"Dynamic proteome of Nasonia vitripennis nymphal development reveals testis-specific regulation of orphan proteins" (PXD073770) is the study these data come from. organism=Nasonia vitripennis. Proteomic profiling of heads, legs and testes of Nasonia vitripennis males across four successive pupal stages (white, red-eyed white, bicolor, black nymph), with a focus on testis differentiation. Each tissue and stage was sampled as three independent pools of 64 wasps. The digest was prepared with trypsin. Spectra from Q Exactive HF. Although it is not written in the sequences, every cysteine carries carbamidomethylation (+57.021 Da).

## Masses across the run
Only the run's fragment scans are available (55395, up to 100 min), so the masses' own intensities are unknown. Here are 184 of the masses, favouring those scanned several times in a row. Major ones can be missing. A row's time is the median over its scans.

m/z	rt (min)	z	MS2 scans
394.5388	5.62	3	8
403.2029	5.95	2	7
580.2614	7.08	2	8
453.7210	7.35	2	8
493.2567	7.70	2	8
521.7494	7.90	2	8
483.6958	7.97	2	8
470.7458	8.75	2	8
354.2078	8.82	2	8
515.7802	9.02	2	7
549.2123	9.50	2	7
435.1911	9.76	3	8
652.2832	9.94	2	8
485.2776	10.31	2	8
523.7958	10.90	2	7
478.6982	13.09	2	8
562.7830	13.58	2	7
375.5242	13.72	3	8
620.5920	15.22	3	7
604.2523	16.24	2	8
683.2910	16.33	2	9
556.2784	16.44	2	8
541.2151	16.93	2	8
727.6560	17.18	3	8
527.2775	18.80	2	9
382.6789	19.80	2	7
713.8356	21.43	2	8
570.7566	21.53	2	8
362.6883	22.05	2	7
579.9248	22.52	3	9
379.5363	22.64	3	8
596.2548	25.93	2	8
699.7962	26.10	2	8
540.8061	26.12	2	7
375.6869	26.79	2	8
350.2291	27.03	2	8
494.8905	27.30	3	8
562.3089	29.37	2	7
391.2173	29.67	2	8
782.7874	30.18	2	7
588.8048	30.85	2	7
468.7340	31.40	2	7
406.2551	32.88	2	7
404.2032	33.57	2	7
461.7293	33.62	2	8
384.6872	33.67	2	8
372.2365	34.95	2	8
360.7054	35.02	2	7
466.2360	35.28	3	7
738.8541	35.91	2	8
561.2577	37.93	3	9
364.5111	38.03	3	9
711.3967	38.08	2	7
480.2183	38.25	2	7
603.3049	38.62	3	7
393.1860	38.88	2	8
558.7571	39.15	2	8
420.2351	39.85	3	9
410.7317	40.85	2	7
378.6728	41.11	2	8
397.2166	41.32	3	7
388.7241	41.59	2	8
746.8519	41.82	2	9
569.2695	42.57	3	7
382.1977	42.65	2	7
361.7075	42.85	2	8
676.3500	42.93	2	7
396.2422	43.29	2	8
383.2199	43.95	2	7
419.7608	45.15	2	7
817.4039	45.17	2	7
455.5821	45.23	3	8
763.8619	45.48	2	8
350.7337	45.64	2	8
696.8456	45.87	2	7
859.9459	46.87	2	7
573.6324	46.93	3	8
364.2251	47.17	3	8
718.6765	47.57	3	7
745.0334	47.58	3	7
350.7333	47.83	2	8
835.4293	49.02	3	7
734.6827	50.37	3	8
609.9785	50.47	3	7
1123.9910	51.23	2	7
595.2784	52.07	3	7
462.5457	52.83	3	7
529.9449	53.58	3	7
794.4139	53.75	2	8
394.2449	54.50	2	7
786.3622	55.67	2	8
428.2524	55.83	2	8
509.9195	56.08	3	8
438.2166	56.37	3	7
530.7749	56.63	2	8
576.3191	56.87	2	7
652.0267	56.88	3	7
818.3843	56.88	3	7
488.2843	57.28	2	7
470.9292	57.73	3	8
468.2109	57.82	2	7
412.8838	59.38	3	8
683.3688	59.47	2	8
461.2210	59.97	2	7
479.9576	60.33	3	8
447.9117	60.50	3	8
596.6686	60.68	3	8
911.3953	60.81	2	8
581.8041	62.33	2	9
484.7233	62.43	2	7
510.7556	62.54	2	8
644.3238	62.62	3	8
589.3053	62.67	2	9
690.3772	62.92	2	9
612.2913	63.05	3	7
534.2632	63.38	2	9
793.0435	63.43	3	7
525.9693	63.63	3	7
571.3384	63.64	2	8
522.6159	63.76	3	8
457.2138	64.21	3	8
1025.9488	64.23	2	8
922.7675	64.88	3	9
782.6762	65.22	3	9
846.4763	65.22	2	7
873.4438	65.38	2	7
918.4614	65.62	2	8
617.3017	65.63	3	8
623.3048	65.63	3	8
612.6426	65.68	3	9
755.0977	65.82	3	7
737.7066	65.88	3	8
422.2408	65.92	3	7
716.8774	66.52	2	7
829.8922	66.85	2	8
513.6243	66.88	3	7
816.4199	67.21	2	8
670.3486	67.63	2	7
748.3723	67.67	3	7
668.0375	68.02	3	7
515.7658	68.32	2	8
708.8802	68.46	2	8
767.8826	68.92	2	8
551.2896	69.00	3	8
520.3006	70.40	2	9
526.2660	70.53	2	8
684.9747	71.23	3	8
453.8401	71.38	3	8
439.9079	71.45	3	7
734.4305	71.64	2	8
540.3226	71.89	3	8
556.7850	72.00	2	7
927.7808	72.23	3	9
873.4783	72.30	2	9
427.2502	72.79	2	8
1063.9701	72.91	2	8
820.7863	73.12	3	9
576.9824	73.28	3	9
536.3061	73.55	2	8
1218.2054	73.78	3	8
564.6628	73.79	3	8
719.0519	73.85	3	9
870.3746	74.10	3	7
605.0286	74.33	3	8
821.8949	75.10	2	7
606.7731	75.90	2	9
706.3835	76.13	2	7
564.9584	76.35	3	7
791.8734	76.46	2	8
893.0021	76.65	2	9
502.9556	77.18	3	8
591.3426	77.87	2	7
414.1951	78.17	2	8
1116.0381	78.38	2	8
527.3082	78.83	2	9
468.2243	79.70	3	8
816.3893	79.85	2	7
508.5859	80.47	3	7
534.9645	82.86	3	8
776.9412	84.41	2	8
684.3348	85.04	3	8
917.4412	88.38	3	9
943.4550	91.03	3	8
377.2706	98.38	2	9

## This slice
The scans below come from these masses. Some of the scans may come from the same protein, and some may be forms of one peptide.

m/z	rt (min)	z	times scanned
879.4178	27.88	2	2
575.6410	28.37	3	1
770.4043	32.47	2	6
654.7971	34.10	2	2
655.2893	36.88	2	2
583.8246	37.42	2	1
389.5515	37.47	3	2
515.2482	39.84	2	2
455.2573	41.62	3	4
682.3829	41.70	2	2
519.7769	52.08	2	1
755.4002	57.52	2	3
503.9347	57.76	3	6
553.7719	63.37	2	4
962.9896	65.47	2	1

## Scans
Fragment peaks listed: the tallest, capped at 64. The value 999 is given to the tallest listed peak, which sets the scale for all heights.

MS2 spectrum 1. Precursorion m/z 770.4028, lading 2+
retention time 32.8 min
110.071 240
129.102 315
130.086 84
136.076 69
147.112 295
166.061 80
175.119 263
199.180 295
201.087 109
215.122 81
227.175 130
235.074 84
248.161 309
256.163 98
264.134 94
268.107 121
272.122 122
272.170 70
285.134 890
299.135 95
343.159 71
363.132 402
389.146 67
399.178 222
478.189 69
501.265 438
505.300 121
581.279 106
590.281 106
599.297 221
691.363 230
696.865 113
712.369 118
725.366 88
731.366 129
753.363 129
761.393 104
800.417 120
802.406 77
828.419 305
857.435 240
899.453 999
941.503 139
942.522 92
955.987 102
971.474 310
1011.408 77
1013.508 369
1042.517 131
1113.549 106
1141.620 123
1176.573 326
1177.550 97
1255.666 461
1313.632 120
Candidate: FHNSLLHADGSITK [99%]
Source protein: Uncharacterized protein (A0A7M7G6R3)
Ion assignments:
285.134: b2
1255.666: y12
129.102: y1-18
248.161: y2
828.419: y8
147.112: y1
110.071: imm H
691.363: y7
399.178: b3
599.297: b5
941.503: y9
1141.620: y11
505.300: y5
712.369: b6
696.865: y13^2+
590.281: b11^2+
581.279: b5-18
761.393: p-18^2+
130.086: y1-17
Likely co-fragmented peptide: IIAEAANGPTTPAADK, 2+, precursor 770.40. Ions: b2 227.175, y5 501.265, y8 800.417, y9 857.435, y10 971.474, y11 1042.517, y12 1113.549, y14 1313.632

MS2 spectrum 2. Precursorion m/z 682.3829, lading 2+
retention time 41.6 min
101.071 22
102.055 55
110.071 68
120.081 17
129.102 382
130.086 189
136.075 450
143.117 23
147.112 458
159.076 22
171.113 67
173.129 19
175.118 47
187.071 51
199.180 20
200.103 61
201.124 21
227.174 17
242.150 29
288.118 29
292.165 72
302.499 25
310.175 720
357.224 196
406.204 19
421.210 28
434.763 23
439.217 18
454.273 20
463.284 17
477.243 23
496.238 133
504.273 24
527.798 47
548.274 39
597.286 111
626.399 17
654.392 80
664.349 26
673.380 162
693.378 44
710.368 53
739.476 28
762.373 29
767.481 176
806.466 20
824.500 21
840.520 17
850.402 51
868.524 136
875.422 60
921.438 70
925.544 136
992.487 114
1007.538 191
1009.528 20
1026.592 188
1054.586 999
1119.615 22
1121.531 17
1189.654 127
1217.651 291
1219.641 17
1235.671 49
Candidate: LSRPSLLTGEYK [99%]
Source protein: Uncharacterized protein (A0A7M7G6R3)
Ion assignments:
1054.586: b10
310.175: y2
147.112: y1
136.075: imm Y
129.102: y1-18
1217.651: b11
357.224: b3
1007.538: y9
130.086: y1-17
1026.592: a10
767.481: b7
673.380: p-18^2+
868.524: b8
925.544: b9
496.238: y4
1189.654: a11
597.286: y5
654.392: b6
292.165: y2-18
102.055: imm E
710.368: y6
187.071: internal GE
527.798: b10^2+
288.118: internal TGE
421.210: y3-18
739.476: a7
504.273: y9^2+
434.763: b8^2+
159.076: internal TG
201.124: b2
454.273: b4
199.180: internal LL-28
173.129: a2
439.217: y3
626.399: a6
227.174: internal LL

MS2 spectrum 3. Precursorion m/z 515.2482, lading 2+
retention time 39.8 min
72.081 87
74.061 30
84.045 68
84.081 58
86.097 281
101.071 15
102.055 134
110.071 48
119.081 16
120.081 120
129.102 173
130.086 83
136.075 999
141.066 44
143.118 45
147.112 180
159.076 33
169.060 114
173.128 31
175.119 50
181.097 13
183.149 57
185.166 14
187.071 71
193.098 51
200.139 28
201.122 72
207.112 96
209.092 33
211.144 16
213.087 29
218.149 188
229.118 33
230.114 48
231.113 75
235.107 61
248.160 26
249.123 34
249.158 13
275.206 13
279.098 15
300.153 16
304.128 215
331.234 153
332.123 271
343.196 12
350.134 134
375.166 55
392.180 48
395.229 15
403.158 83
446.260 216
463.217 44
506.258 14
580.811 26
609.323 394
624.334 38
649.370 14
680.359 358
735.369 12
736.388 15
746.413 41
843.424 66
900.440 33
Candidate: EGYAYDLAK [99%]
Source protein: Uncharacterized protein (A0A7M7G6R3)
Ion assignments:
136.075: imm Y
609.323: y5
680.359: y6
86.097: imm L/I
332.123: b3-18
446.260: y4
218.149: y2
147.112: y1
129.102: y1-18
331.234: y3
102.055: a1
350.134: b3
169.060: b2-18
207.112: internal YA-28
130.086: y1-17
403.158: b4-18
201.122: y2-17
187.071: b2
84.045: imm E-18
843.424: y7
235.107: internal YA
84.081: imm K-17
392.180: internal YDL
463.217: internal AYDL
900.440: y8
229.118: internal DL
159.076: a2
200.139: y2-18
300.153: internal DLA
279.098: internal YD

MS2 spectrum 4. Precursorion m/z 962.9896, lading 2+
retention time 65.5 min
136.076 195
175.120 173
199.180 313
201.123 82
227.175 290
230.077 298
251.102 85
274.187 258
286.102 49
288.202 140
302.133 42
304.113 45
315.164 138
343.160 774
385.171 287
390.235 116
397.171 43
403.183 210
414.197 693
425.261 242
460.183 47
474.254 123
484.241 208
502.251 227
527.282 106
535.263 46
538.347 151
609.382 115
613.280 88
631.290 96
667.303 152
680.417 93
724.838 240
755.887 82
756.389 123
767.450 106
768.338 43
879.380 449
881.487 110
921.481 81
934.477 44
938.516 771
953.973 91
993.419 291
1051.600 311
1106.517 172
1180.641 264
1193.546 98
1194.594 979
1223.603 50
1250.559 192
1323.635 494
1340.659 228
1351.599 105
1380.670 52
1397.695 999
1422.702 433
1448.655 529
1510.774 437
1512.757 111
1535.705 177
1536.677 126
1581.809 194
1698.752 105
Candidate: NDLALGCEIGNSAALHLR via the M+1 peak [99%]
Source protein: Uncharacterized protein (A0A7M7G6R3)
Ion assignments:
1397.695: y13
343.160: b3
938.516: y9
414.197: b4
1323.635: y12-17
1510.774: y14
1051.600: y10
230.077: b2
1180.641: y11
425.261: y3
1340.659: y12
1581.809: y15
175.120: y1
538.347: y4
288.202: y2
315.164: a3
756.389: y14^2+ isotope
609.382: y5
881.487: y8
767.450: y7
527.282: b5
680.417: y6
953.973: p-17^2+
755.887: y14^2+
921.481: y9-17
1380.670: y13-17
460.183: internal LGCE
397.171: b4-17

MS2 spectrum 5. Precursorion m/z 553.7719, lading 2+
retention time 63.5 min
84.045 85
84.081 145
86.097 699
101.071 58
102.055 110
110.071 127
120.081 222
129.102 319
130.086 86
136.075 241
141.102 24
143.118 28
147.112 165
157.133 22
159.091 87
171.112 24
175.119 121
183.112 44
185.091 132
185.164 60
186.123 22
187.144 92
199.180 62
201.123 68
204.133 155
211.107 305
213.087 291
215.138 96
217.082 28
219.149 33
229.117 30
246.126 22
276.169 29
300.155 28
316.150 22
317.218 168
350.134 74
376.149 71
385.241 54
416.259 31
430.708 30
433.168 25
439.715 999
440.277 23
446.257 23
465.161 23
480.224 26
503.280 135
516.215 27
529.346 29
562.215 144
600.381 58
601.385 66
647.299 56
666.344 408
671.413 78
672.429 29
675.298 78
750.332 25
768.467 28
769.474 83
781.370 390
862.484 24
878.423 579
Candidate: (+42.01)-SVPDYGELGK [99%]
Source protein: Uncharacterized protein (A0A7M7G6R3)
Ion assignments:
439.715: y8^2+
86.097: imm L/I
878.423: y8
666.344: y6
781.370: y7
129.102: y1-18
211.107: b2-18
213.087: internal PD
136.075: imm Y
317.218: y3
147.112: y1
204.133: y2
84.081: imm K-17
562.215: internal PDYGE
503.280: y5
185.091: internal PD-28
102.055: a1
130.086: y1-17
84.045: imm E-18
675.298: internal PDYGEL
350.134: internal YGE
376.149: internal PDY
201.123: a2
430.708: y8-18^2+
229.117: b2
143.118: internal LG-28
300.155: internal GEL
433.168: internal PDYG
171.112: internal LG
446.257: y4
465.161: internal DYGE
186.123: y2-18

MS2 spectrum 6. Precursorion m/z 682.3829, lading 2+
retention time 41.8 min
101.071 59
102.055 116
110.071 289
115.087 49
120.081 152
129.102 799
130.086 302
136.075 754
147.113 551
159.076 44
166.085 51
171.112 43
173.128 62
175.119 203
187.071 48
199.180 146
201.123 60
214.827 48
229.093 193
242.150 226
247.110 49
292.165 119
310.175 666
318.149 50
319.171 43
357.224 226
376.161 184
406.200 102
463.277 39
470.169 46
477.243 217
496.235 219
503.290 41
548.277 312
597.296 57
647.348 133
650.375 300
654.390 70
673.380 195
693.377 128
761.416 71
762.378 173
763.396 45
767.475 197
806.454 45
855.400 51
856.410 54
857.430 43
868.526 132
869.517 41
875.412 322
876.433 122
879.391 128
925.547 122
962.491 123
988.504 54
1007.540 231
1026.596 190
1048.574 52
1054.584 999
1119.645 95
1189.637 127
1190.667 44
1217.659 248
The same precursor as scan 2 and at about the same time. Shared peaks include scan 2's b8, b9, b10, b11, y1, y2, y4 and y9.
Candidate: LSRPSLLTGEYK [99%]
Source protein: Uncharacterized protein (A0A7M7G6R3)
Ion assignments:
1054.584: b10
129.102: y1-18
136.075: imm Y
310.175: y2
147.113: y1
130.086: y1-17
1217.659: b11
1007.540: y9
357.224: b3
496.235: y4
767.475: b7
673.380: p-18^2+
1026.596: a10
868.526: b8
925.547: b9
292.165: y2-18
102.055: imm E
654.390: b6
173.128: a2
201.123: b2
187.071: internal GE
159.076: internal TG
463.277: b9^2+

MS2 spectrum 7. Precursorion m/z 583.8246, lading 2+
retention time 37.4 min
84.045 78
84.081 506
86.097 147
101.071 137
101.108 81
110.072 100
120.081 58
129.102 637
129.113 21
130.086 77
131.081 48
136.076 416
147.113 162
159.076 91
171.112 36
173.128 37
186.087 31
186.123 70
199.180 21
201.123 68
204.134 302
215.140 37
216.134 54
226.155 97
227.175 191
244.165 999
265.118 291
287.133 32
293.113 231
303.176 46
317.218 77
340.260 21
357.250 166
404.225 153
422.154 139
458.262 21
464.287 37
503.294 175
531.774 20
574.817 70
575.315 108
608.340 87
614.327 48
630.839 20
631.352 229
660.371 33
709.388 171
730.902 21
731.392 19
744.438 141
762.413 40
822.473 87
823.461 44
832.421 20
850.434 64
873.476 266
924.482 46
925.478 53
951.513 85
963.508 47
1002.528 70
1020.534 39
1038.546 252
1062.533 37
Candidate: KSELTGSFLGK [99%]
Source protein: Uncharacterized protein (A0A7M7G6R3)
Ion assignments:
129.102: y1-18
84.081: imm K-17
204.134: y2
1038.546: y10
709.388: y7
147.113: y1
86.097: imm L/I
575.315: p-17^2+
608.340: y6
822.473: y8
951.513: y9
101.108: a1
84.045: imm E-18
317.218: y3
130.086: y1-17
186.123: y2-18
1002.528: b10-18
574.817: p-18^2+
850.434: b8
120.081: imm F
216.134: b2
963.508: b9
1020.534: b10
464.287: y4
458.262: b4
832.421: b8-18

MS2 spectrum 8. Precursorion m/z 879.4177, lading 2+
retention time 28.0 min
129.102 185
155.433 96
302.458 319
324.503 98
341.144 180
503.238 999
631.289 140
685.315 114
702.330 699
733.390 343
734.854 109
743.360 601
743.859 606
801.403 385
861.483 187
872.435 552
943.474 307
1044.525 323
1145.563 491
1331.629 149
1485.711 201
Candidate: SANPGGETTAAVAQPACR [99%]
Source protein: Uncharacterized protein (A0A7M7QFL7)
Ion assignments:
503.238: y4
702.330: y6
743.859: y15^2+ isotope
743.360: y15^2+
872.435: y8
1145.563: y11
801.403: y7
1044.525: y10
943.474: y9
1485.711: y15
341.144: internal PGGE
1331.629: y13
631.289: y5
685.315: y6-17
734.854: y15-17^2+

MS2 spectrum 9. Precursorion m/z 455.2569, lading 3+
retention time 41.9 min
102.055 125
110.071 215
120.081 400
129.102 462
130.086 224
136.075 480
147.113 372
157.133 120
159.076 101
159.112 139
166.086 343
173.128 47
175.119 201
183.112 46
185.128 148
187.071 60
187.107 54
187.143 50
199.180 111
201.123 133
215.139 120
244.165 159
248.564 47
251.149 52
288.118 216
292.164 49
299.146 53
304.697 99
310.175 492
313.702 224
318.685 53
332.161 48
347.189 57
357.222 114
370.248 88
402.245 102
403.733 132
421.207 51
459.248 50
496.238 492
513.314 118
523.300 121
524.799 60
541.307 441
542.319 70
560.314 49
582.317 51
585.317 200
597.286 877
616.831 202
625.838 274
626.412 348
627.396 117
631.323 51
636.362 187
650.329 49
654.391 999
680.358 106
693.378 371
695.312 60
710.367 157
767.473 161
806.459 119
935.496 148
The same neutral mass as scan 2, in a different charge state and at about the same time. Recurring here: that scan's b3, b6, b7, y1, y2, y4, y5 and y6.
Candidate: LSRPSLLTGEYK [99%]
Source protein: Uncharacterized protein (A0A7M7G6R3)
Ion assignments:
654.391: b6
597.286: y5
310.175: y2
496.238: y4
136.075: imm Y
129.102: y1-18
541.307: b5
147.113: y1
625.838: y11^2+
130.086: y1-17
288.118: internal TGE
616.831: y11-18^2+
767.473: b7
710.367: y6
201.123: b2
102.055: imm E
523.300: b5-18
215.139: internal LT
513.314: a5
357.222: b3
159.076: internal TG
187.071: internal GE
299.146: y5^2+
582.317: y10^2+
421.207: y3-18
187.143: internal LT-28
292.164: y2-18
173.128: a2
183.112: b2-18

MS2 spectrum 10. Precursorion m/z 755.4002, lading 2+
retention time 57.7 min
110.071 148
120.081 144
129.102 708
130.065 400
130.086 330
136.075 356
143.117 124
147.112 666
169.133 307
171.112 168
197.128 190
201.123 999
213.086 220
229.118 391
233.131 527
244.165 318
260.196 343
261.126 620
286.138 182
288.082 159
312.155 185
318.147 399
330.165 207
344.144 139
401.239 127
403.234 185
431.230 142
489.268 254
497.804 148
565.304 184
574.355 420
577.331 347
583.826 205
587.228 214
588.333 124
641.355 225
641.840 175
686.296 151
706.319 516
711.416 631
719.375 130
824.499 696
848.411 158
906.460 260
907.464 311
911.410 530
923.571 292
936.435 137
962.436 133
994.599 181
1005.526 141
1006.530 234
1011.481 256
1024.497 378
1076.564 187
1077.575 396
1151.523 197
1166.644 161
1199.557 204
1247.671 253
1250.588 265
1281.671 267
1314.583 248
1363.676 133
Candidate: DLDGDAVLHGSAVLK [99%]
Source protein: Uncharacterized protein (A0A7M7G6R3)
Ion assignments:
201.123: a2
129.102: y1-18
824.499: y8
147.112: y1
711.416: y7
574.355: y6
229.118: b2
260.196: y2
130.086: y1-17
923.571: y9
1281.671: y13
1250.588: b13
587.228: b6
583.826: y12^2+
1151.523: b12
286.138: internal LDG
994.599: y10
1166.644: y12
288.082: internal DGD
686.296: b7
110.071: imm H
497.804: y10^2+
344.144: b3
936.435: b9
1363.676: b14
Likely co-fragmented peptide: VPDSTYEMVGGLDK, 2+, precursor 755.86. Ions: b2 197.128, b3 312.155, y5 489.268, y6 588.333, y7 719.375, y8 848.411, y9 1011.481, y11 1199.557, y12 1314.583

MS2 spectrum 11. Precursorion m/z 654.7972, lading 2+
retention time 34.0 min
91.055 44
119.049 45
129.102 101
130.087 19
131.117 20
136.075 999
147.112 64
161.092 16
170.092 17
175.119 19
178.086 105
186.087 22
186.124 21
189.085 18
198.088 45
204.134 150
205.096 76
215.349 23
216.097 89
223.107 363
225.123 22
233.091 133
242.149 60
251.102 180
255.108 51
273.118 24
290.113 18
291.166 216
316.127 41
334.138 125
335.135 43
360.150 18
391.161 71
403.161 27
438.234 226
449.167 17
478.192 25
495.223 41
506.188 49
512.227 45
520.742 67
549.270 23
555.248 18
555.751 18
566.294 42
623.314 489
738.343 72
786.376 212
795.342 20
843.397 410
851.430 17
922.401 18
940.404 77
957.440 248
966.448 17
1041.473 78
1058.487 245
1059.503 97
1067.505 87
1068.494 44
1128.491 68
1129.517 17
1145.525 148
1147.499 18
Candidate: YSTNGYGQFSGK [99%]
Source protein: Uncharacterized protein (A0A7M7G6R3)
Ion assignments:
136.075: imm Y
623.314: y6
843.397: y8
223.107: a2
957.440: y9
1058.487: y10
438.234: y4
291.166: y3
786.376: y7
251.102: b2
204.134: y2
1145.525: y11
233.091: b2-18
334.138: b3-18
129.102: y1-18
216.097: internal TN
1128.491: y11-17
520.742: y10-18^2+
147.112: y1
255.108: internal TNG-18
506.188: b5-17
198.088: internal TN-18
335.135: internal NGY
566.294: y5
273.118: internal TNG
549.270: y5-17
186.087: internal GQ
186.124: y2-18
130.087: y1-17
189.085: internal ST
360.150: internal STNG
449.167: b4-17
161.092: internal ST-28

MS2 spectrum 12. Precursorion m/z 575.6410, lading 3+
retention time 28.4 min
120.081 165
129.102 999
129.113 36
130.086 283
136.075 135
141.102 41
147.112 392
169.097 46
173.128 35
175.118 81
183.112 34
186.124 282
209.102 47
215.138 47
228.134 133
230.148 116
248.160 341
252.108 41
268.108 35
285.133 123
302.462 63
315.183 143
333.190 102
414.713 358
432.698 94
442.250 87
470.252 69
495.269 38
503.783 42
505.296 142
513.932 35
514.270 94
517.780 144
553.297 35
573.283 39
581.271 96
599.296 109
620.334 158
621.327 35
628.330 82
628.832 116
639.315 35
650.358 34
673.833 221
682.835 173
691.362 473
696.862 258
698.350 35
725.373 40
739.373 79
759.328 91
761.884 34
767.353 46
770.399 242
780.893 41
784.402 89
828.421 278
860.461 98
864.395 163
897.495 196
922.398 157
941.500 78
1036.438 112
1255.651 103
Relative to scan 1, the neutral mass is about 185.11 Da heavier. Recurring here: that scan's y1, y2, y5, y7, y8, y9, y12 and y13^2+. Shifted by that mass, divided by the ion's charge: scan 1's b2 to 470.252 (b4 here), b5 to 784.402 (b7 here), b6 to 897.495 (b8 here), b11^2+ to 682.835 (b13^2+ here).
Candidate: GKFHNSLLHADGSITK [99%]
Source protein: Uncharacterized protein (A0A7M7G6R3)
Ion assignments:
129.102: y1-18
691.362: y7
147.112: y1
414.713: y8^2+
248.160: y2
130.086: y1-17
186.124: b2
828.421: y8
696.862: y13^2+
770.399: y14^2+
673.833: b13-18^2+
897.495: b8
682.835: b13^2+
120.081: imm F
620.334: y6
517.780: b9^2+
315.183: b3-18
505.296: y5
285.133: internal FH
628.832: y12^2+ isotope
230.148: y2-18
1255.651: y12
333.190: b3
784.402: b7
628.330: y12^2+
739.373: b14^2+
941.500: y9
470.252: b4
209.102: internal HA
215.138: internal IT
169.097: b2-17
252.108: internal HN
780.893: b15-18^2+
639.315: b12^2+
513.932: y14^3+
553.297: b10^2+
761.884: y14-17^2+

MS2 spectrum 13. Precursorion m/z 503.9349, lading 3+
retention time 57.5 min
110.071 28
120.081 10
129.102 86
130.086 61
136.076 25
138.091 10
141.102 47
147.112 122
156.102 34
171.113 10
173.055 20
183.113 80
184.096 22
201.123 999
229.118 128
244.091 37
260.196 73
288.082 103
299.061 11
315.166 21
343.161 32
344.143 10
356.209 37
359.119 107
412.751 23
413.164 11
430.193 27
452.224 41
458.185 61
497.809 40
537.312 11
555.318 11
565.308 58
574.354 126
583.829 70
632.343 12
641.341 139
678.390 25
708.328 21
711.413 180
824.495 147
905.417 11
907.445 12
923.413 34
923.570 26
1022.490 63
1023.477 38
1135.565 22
The same neutral mass as scan 10, at another charge and at about the same time. Recurring here: scan 10's y1, y2, y6, y7, y8, y9, y10^2+ and y12^2+.
Candidate: DLDGDAVLHGSAVLK [99%]
Source protein: Uncharacterized protein (A0A7M7G6R3)
Ion assignments:
201.123: a2
711.413: y7
824.495: y8
641.341: y13^2+
229.118: b2
574.354: y6
147.112: y1
359.119: internal DGDA
288.082: internal DGD
129.102: y1-18
260.196: y2
583.829: y12^2+
130.086: y1-17
497.809: y10^2+
244.091: internal GDA
356.209: y7^2+
343.161: internal GDAV
110.071: imm H
923.570: y9
412.751: y8^2+
315.166: internal GSAV
173.055: internal DG
555.318: y11^2+
171.113: internal AV
344.143: b3

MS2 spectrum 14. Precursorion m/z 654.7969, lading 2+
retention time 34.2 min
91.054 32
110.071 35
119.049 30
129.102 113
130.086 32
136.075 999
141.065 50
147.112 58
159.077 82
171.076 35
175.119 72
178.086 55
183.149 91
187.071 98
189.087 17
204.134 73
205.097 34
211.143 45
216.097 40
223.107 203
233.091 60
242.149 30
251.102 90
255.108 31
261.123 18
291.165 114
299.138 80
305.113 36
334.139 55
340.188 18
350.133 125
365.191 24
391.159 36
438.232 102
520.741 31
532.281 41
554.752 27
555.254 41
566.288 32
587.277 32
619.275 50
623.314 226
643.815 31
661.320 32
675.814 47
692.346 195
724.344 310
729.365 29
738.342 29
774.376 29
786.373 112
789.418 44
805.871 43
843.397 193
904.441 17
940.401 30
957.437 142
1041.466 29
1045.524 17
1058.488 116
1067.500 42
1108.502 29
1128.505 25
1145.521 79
The same precursor as scan 11 and at about the same time. Recurring here: scan 11's y4, y5, y6, y7, y8, y9, y10 and y11.
Candidate: YSTNGYGQFSGK [99%]
Source protein: Uncharacterized protein (A0A7M7G6R3)
Ion assignments:
136.075: imm Y
623.314: y6
223.107: a2
843.397: y8
957.437: y9
1058.488: y10
291.165: y3
129.102: y1-18
786.373: y7
438.232: y4
251.102: b2
1145.521: y11
204.134: y2
233.091: b2-18
147.112: y1
334.139: b3-18
216.097: internal TN
171.076: internal ST-18
130.086: y1-17
566.288: y5
520.741: y10-18^2+
940.401: y9-17
1041.466: y10-17
1128.505: y11-17
189.087: internal ST
Likely co-fragmented peptide: GEYYPLEGM(+15.99)DKETQQR, 3+, precursor 653.96. Ions: y1 175.119, b2 187.071, b3 350.133, y4 532.281, y5 661.320, y6 789.418, y7 904.441, y9 1108.502

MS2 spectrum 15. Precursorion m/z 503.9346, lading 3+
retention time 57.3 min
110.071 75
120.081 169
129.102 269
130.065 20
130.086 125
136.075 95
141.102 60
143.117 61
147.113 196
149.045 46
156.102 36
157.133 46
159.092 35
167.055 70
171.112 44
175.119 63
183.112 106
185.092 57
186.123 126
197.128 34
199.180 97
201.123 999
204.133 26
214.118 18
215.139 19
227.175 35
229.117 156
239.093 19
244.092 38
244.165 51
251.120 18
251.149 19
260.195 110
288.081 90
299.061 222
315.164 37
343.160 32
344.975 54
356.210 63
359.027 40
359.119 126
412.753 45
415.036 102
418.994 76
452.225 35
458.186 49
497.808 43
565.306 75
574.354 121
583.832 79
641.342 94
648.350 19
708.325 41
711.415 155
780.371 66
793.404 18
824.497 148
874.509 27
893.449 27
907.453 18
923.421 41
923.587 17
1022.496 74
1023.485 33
Same precursor as scan 13 and at about the same time. The peaks in common include scan 13's y6, y7, y7^2+, y8, y8^2+, y10^2+, y12^2+ and y13^2+.
Candidate: DLDGDAVLHGSAVLK [99%]
Source protein: Uncharacterized protein (A0A7M7G6R3)
Ion assignments:
201.123: a2
129.102: y1-18
147.113: y1
229.117: b2
711.415: y7
824.497: y8
359.119: internal DGDA
130.086: y1-17
574.354: y6
260.195: y2
641.342: y13^2+
288.081: internal DGD
583.832: y12^2+
110.071: imm H
356.210: y7^2+
143.117: internal AV-28
412.753: y8^2+
171.112: internal AV
497.808: y10^2+
244.092: internal GDA
315.164: internal GSAV
343.160: internal GDAV
251.149: internal LH

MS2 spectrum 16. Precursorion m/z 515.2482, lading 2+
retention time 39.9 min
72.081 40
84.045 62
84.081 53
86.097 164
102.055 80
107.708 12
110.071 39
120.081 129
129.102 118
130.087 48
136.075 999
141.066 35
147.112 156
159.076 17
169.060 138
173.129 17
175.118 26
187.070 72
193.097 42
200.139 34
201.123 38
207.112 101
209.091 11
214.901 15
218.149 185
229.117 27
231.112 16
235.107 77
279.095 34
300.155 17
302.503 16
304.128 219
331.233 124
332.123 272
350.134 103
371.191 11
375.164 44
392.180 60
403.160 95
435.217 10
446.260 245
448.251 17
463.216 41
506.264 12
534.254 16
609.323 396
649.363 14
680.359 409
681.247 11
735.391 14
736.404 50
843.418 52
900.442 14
The same precursor as scan 3 and at about the same time. The peaks in common include that scan's y1, y2, y3, y4, y5, y6, y7 and y8.
Candidate: EGYAYDLAK [99%]
Source protein: Uncharacterized protein (A0A7M7G6R3)
Ion assignments:
136.075: imm Y
680.359: y6
609.323: y5
332.123: b3-18
446.260: y4
218.149: y2
86.097: imm L/I
147.112: y1
169.060: b2-18
331.233: y3
129.102: y1-18
350.134: b3
207.112: internal YA-28
403.160: b4-18
102.055: a1
235.107: internal YA
187.070: b2
84.045: imm E-18
392.180: internal YDL
84.081: imm K-17
843.418: y7
130.087: y1-17
463.216: internal AYDL
201.123: y2-17
200.139: y2-18
279.095: internal YD
229.117: internal DL
159.076: a2
300.155: internal DLA
900.442: y8
681.247: b6-18

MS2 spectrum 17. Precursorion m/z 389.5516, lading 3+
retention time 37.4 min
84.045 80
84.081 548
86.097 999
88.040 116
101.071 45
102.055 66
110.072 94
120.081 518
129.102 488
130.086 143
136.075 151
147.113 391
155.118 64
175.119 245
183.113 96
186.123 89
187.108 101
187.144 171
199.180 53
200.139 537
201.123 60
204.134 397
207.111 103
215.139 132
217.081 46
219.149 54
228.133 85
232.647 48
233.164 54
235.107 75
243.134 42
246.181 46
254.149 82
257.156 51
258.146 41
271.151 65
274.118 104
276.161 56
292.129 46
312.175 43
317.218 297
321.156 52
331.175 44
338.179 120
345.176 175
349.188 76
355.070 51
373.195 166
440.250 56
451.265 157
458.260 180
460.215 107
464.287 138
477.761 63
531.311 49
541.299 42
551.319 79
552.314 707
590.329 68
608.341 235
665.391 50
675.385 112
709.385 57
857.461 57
The same neutral mass as scan 7, at another charge and at about the same time. Shared peaks include scan 7's b4, y1, y2, y3, y4, y6 and y7.
Candidate: KSELTGSFLGK [99%]
Source protein: Uncharacterized protein (A0A7M7G6R3)
Ion assignments:
86.097: imm L/I
84.081: imm K-17
120.081: imm F
129.102: y1-18
204.134: y2
147.113: y1
317.218: y3
608.341: y6
458.260: b4
345.176: b3
187.144: internal LT-28
130.086: y1-17
464.287: y4
215.139: internal LT
274.118: internal GSF-18
207.111: internal SF-28
187.108: y2-17
186.123: y2-18
84.045: imm E-18
551.319: y5
235.107: internal SF
590.329: y6-18
102.055: imm E
271.151: b5-18^2+
709.385: y7
440.250: b4-18
276.161: y5^2+
232.647: y4^2+
292.129: internal GSF
217.081: internal SE
541.299: b5-18
243.134: internal EL

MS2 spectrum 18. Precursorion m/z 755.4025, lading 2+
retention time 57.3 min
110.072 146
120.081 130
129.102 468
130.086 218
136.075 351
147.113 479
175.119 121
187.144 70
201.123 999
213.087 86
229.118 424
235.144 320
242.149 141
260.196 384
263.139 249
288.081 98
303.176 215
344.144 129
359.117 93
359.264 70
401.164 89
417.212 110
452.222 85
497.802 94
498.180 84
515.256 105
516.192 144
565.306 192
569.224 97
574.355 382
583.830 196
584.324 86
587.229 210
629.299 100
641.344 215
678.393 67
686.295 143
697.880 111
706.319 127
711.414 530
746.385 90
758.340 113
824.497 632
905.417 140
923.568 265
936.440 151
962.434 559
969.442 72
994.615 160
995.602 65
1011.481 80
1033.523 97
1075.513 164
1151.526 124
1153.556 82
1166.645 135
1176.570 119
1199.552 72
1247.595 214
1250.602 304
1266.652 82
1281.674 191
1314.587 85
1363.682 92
The same precursor as scan 10 and at about the same time. The peaks in common include that scan's y6, y7, y8, y9, y10^2+, y12, y12^2+ and y13.
Candidate: DLDGDAVLHGSAVLK [99%]
Source protein: Uncharacterized protein (A0A7M7G6R3)
Ion assignments:
201.123: a2
824.497: y8
711.414: y7
147.113: y1
129.102: y1-18
229.118: b2
260.196: y2
574.355: y6
1250.602: b13
923.568: y9
130.086: y1-17
641.344: y13^2+
587.229: b6
583.830: y12^2+
1281.674: y13
936.440: b9
110.072: imm H
516.192: b5
686.295: b7
1166.645: y12
344.144: b3
1151.526: b12
697.880: y14^2+
288.081: internal DGD
569.224: b6-18
497.802: y10^2+
359.117: internal DGDA
1363.682: b14
746.385: p-18^2+
401.164: b4
498.180: b5-18
359.264: y3

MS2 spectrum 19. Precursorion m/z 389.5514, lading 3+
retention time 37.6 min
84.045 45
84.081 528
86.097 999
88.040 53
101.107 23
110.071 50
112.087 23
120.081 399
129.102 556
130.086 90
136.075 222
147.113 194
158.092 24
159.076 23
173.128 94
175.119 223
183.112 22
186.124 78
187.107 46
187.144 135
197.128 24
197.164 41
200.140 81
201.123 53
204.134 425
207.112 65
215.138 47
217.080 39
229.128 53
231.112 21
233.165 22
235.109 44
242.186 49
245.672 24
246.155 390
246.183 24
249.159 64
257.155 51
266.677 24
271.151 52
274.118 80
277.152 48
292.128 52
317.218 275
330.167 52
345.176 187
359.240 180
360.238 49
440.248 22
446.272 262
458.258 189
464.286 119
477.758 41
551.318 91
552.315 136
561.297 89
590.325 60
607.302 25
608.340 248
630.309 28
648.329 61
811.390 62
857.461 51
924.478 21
The same precursor as scan 17 and at about the same time. Recurring here: that scan's b3, b4, y1, y2, y3, y4, y5 and y6.
Candidate: KSELTGSFLGK [99%]
Source protein: Uncharacterized protein (A0A7M7G6R3)
Ion assignments:
86.097: imm L/I
129.102: y1-18
84.081: imm K-17
204.134: y2
120.081: imm F
317.218: y3
608.340: y6
147.113: y1
458.258: b4
345.176: b3
187.144: internal LT-28
464.286: y4
551.318: y5
130.086: y1-17
274.118: internal GSF-18
186.124: y2-18
207.112: internal SF-28
590.325: y6-18
292.128: internal GSF
271.151: b5-18^2+
330.167: internal SEL
215.138: internal LT
187.107: y2-17
84.045: imm E-18
235.109: internal SF
217.080: internal SE
197.128: internal LT-18
159.076: internal TG
101.107: a1
440.248: b4-18
Likely co-fragmented peptide: IKLYSDSLAR, 3+, precursor 389.22. Ions: y1 175.119, b2 242.186, y2 246.155, y3 359.240, y4 446.272, y5 561.297, y6 648.329, y7 811.390, y8 924.478

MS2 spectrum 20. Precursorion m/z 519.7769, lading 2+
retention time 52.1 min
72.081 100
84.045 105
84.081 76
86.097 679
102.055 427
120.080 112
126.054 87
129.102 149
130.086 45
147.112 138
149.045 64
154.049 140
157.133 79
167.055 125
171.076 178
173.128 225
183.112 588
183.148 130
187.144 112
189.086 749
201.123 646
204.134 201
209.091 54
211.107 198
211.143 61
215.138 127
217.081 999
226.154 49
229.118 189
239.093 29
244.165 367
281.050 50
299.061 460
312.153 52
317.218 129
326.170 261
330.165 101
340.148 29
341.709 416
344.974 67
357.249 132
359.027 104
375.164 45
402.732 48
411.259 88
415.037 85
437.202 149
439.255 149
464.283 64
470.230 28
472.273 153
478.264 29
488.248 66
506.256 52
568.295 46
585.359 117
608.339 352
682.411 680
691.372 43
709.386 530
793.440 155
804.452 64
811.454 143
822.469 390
Relative to scan 19, this peptide measures about 128.09 Da lighter. Recurring here: scan 19's y1, y2, y3, y4 and y6. Shifted by that mass: scan 19's b3 to 217.081 (b2 here), b4 to 330.165 (b3 here).
Candidate: SELTGSFLGK [99%]
Source protein: Uncharacterized protein (A0A7M7G6R3)
Ion assignments:
217.081: b2
189.086: a2
86.097: imm L/I
709.386: y7
102.055: imm E
822.469: y8
608.339: y6
204.134: y2
129.102: y1-18
147.112: y1
317.218: y3
120.080: imm F
84.045: imm E-18
330.165: b3
84.081: imm K-17
464.283: y4
804.452: y8-18
312.153: b3-18
402.732: y8-18^2+
130.086: y1-17
691.372: y7-18
Likely co-fragmented peptide: EVEPLDLPK, 2+, precursor 520.29. Ions: b2 229.118, y2 244.165, y3 357.249, y4 472.273, b5 568.295, y5 585.359, y6 682.411, y7 811.454

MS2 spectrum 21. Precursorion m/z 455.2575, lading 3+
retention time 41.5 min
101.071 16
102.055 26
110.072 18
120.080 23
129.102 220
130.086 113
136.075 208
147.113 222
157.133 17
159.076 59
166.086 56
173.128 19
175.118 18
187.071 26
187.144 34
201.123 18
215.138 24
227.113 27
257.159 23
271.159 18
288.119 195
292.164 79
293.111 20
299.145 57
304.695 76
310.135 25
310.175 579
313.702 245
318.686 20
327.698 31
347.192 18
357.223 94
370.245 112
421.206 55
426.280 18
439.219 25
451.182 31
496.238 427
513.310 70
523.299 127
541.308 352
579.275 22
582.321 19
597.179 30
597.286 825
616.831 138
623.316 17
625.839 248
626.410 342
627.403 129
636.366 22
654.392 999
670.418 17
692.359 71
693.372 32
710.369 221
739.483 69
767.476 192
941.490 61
The same neutral mass as scan 2, in a different charge state and at about the same time. Shared peaks include that scan's b6, b7, y1, y2, y3, y4, y5 and y6.
Candidate: LSRPSLLTGEYK [99%]
Source protein: Uncharacterized protein (A0A7M7G6R3)
Ion assignments:
654.392: b6
597.286: y5
310.175: y2
496.238: y4
541.308: b5
625.839: y11^2+
147.113: y1
710.369: y6
129.102: y1-18
136.075: imm Y
288.119: internal TGE
767.476: b7
616.831: y11-18^2+
523.299: b5-18
130.086: y1-17
357.223: b3
292.164: y2-18
692.359: y6-18
513.310: a5
739.483: a7
159.076: internal TG
299.145: y5^2+
421.206: y3-18
187.144: internal LT-28
451.182: internal TGEY
327.698: b6^2+
102.055: imm E
187.071: internal GE
439.219: y3
215.138: internal LT
579.275: y5-18
293.111: internal EY
582.321: y10^2+
173.128: a2
201.123: b2
271.159: b5^2+

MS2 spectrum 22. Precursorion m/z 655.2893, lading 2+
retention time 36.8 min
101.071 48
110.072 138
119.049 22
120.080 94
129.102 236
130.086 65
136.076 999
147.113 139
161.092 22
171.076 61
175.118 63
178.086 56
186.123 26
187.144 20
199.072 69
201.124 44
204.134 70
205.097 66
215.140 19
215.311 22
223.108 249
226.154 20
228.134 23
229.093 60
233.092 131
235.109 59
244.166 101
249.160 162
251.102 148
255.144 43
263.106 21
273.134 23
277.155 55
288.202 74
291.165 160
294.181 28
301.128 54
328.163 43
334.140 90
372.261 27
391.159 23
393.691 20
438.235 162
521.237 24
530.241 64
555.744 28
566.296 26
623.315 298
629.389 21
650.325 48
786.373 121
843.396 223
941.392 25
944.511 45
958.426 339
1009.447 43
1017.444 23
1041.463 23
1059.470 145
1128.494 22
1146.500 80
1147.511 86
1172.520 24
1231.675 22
Against scan 11, this peptide measures about 0.98 Da heavier. Recurring here: that scan's y1, y2, y3, y4, y5, y6, y7 and y8. Shifted by that mass: scan 11's y9 to 958.426, y10 to 1059.470, y11 to 1146.500.
Candidate: YSTN(+0.98)GYGQFSGK [99%]
Source protein: Uncharacterized protein (A0A7M7G6R3)
Ion assignments:
136.076: imm Y
958.426: y9
623.315: y6
223.108: a2
129.102: y1-18
843.396: y8
438.235: y4
291.165: y3
251.102: b2
1059.470: y10
147.113: y1
233.092: b2-18
786.373: y7
120.080: imm F
334.140: b3-18
1147.511: y11 isotope
1146.500: y11
204.134: y2
130.086: y1-17
530.241: y10^2+
235.109: internal FS
101.071: imm Q
566.296: y5
186.123: y2-18
941.392: y9-17
521.237: y10-18^2+
1041.463: y10-18
1128.494: y11-18
393.691: y7^2+

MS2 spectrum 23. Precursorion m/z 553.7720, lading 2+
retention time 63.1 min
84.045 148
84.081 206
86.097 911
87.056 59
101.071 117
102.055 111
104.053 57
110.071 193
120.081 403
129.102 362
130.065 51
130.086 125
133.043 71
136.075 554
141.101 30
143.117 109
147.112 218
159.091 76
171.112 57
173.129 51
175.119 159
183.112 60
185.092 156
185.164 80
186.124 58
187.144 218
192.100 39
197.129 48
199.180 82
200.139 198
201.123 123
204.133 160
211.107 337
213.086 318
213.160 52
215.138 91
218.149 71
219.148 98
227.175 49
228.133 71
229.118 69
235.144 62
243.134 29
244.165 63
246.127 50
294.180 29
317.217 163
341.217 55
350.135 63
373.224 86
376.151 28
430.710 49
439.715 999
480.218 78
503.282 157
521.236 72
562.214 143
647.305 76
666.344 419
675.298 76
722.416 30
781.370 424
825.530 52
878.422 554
Same precursor as scan 5 and at about the same time. Recurring here: that scan's y1, y2, y3, y5, y6, y7, y8 and y8^2+.
Candidate: (+42.01)-SVPDYGELGK [99%]
Source protein: Uncharacterized protein (A0A7M7G6R3)
Ion assignments:
439.715: y8^2+
86.097: imm L/I
136.075: imm Y
878.422: y8
781.370: y7
666.344: y6
129.102: y1-18
211.107: b2-18
213.086: internal PD
147.112: y1
84.081: imm K-17
317.217: y3
204.133: y2
503.282: y5
185.092: internal PD-28
84.045: imm E-18
562.214: internal PDYGE
130.086: y1-17
201.123: a2
102.055: a1
143.117: internal LG-28
215.138: internal EL-28
675.298: internal PDYGEL
229.118: b2
350.135: internal YGE
186.124: y2-18
171.112: internal LG
430.710: y8-18^2+
197.129: internal VP
243.134: internal EL
376.151: internal PDY

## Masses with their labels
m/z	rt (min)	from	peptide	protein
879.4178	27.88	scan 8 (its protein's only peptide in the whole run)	SANPGGETTAAVAQPACR	Uncharacterized protein (A0A7M7QFL7) (rests on one peptide)
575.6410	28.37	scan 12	GKFHNSLLHADGSITK	Uncharacterized protein (A0A7M7G6R3)
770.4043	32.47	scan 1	FHNSLLHADGSITK	Uncharacterized protein (A0A7M7G6R3)
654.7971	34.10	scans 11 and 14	YSTNGYGQFSGK	Uncharacterized protein (A0A7M7G6R3)
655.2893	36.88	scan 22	YSTN(+0.98)GYGQFSGK	Uncharacterized protein (A0A7M7G6R3)
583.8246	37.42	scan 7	KSELTGSFLGK	Uncharacterized protein (A0A7M7G6R3)
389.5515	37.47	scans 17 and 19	KSELTGSFLGK	Uncharacterized protein (A0A7M7G6R3)
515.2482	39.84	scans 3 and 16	EGYAYDLAK	Uncharacterized protein (A0A7M7G6R3)
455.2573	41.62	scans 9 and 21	LSRPSLLTGEYK	Uncharacterized protein (A0A7M7G6R3)
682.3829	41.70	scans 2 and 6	LSRPSLLTGEYK	Uncharacterized protein (A0A7M7G6R3)
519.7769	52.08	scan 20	SELTGSFLGK	Uncharacterized protein (A0A7M7G6R3)
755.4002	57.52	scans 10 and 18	DLDGDAVLHGSAVLK	Uncharacterized protein (A0A7M7G6R3)
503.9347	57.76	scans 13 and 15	DLDGDAVLHGSAVLK	Uncharacterized protein (A0A7M7G6R3)
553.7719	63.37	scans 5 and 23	(+42.01)-SVPDYGELGK	Uncharacterized protein (A0A7M7G6R3)
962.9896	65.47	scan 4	NDLALGCEIGNSAALHLR via the M+1 peak	Uncharacterized protein (A0A7M7G6R3)

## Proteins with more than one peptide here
- Scans 1, 2, 3, 4, 5, 6, 7, 9, 10, 11, 12, 13, 14, 15, 16, 17, 18, 19, 20, 21, 22 and 23: 10 peptides of Uncharacterized protein (A0A7M7G6R3). These scans cover residues 2-11, 19-27, 46-80, 110-140 and 162-179 of its 282 residues.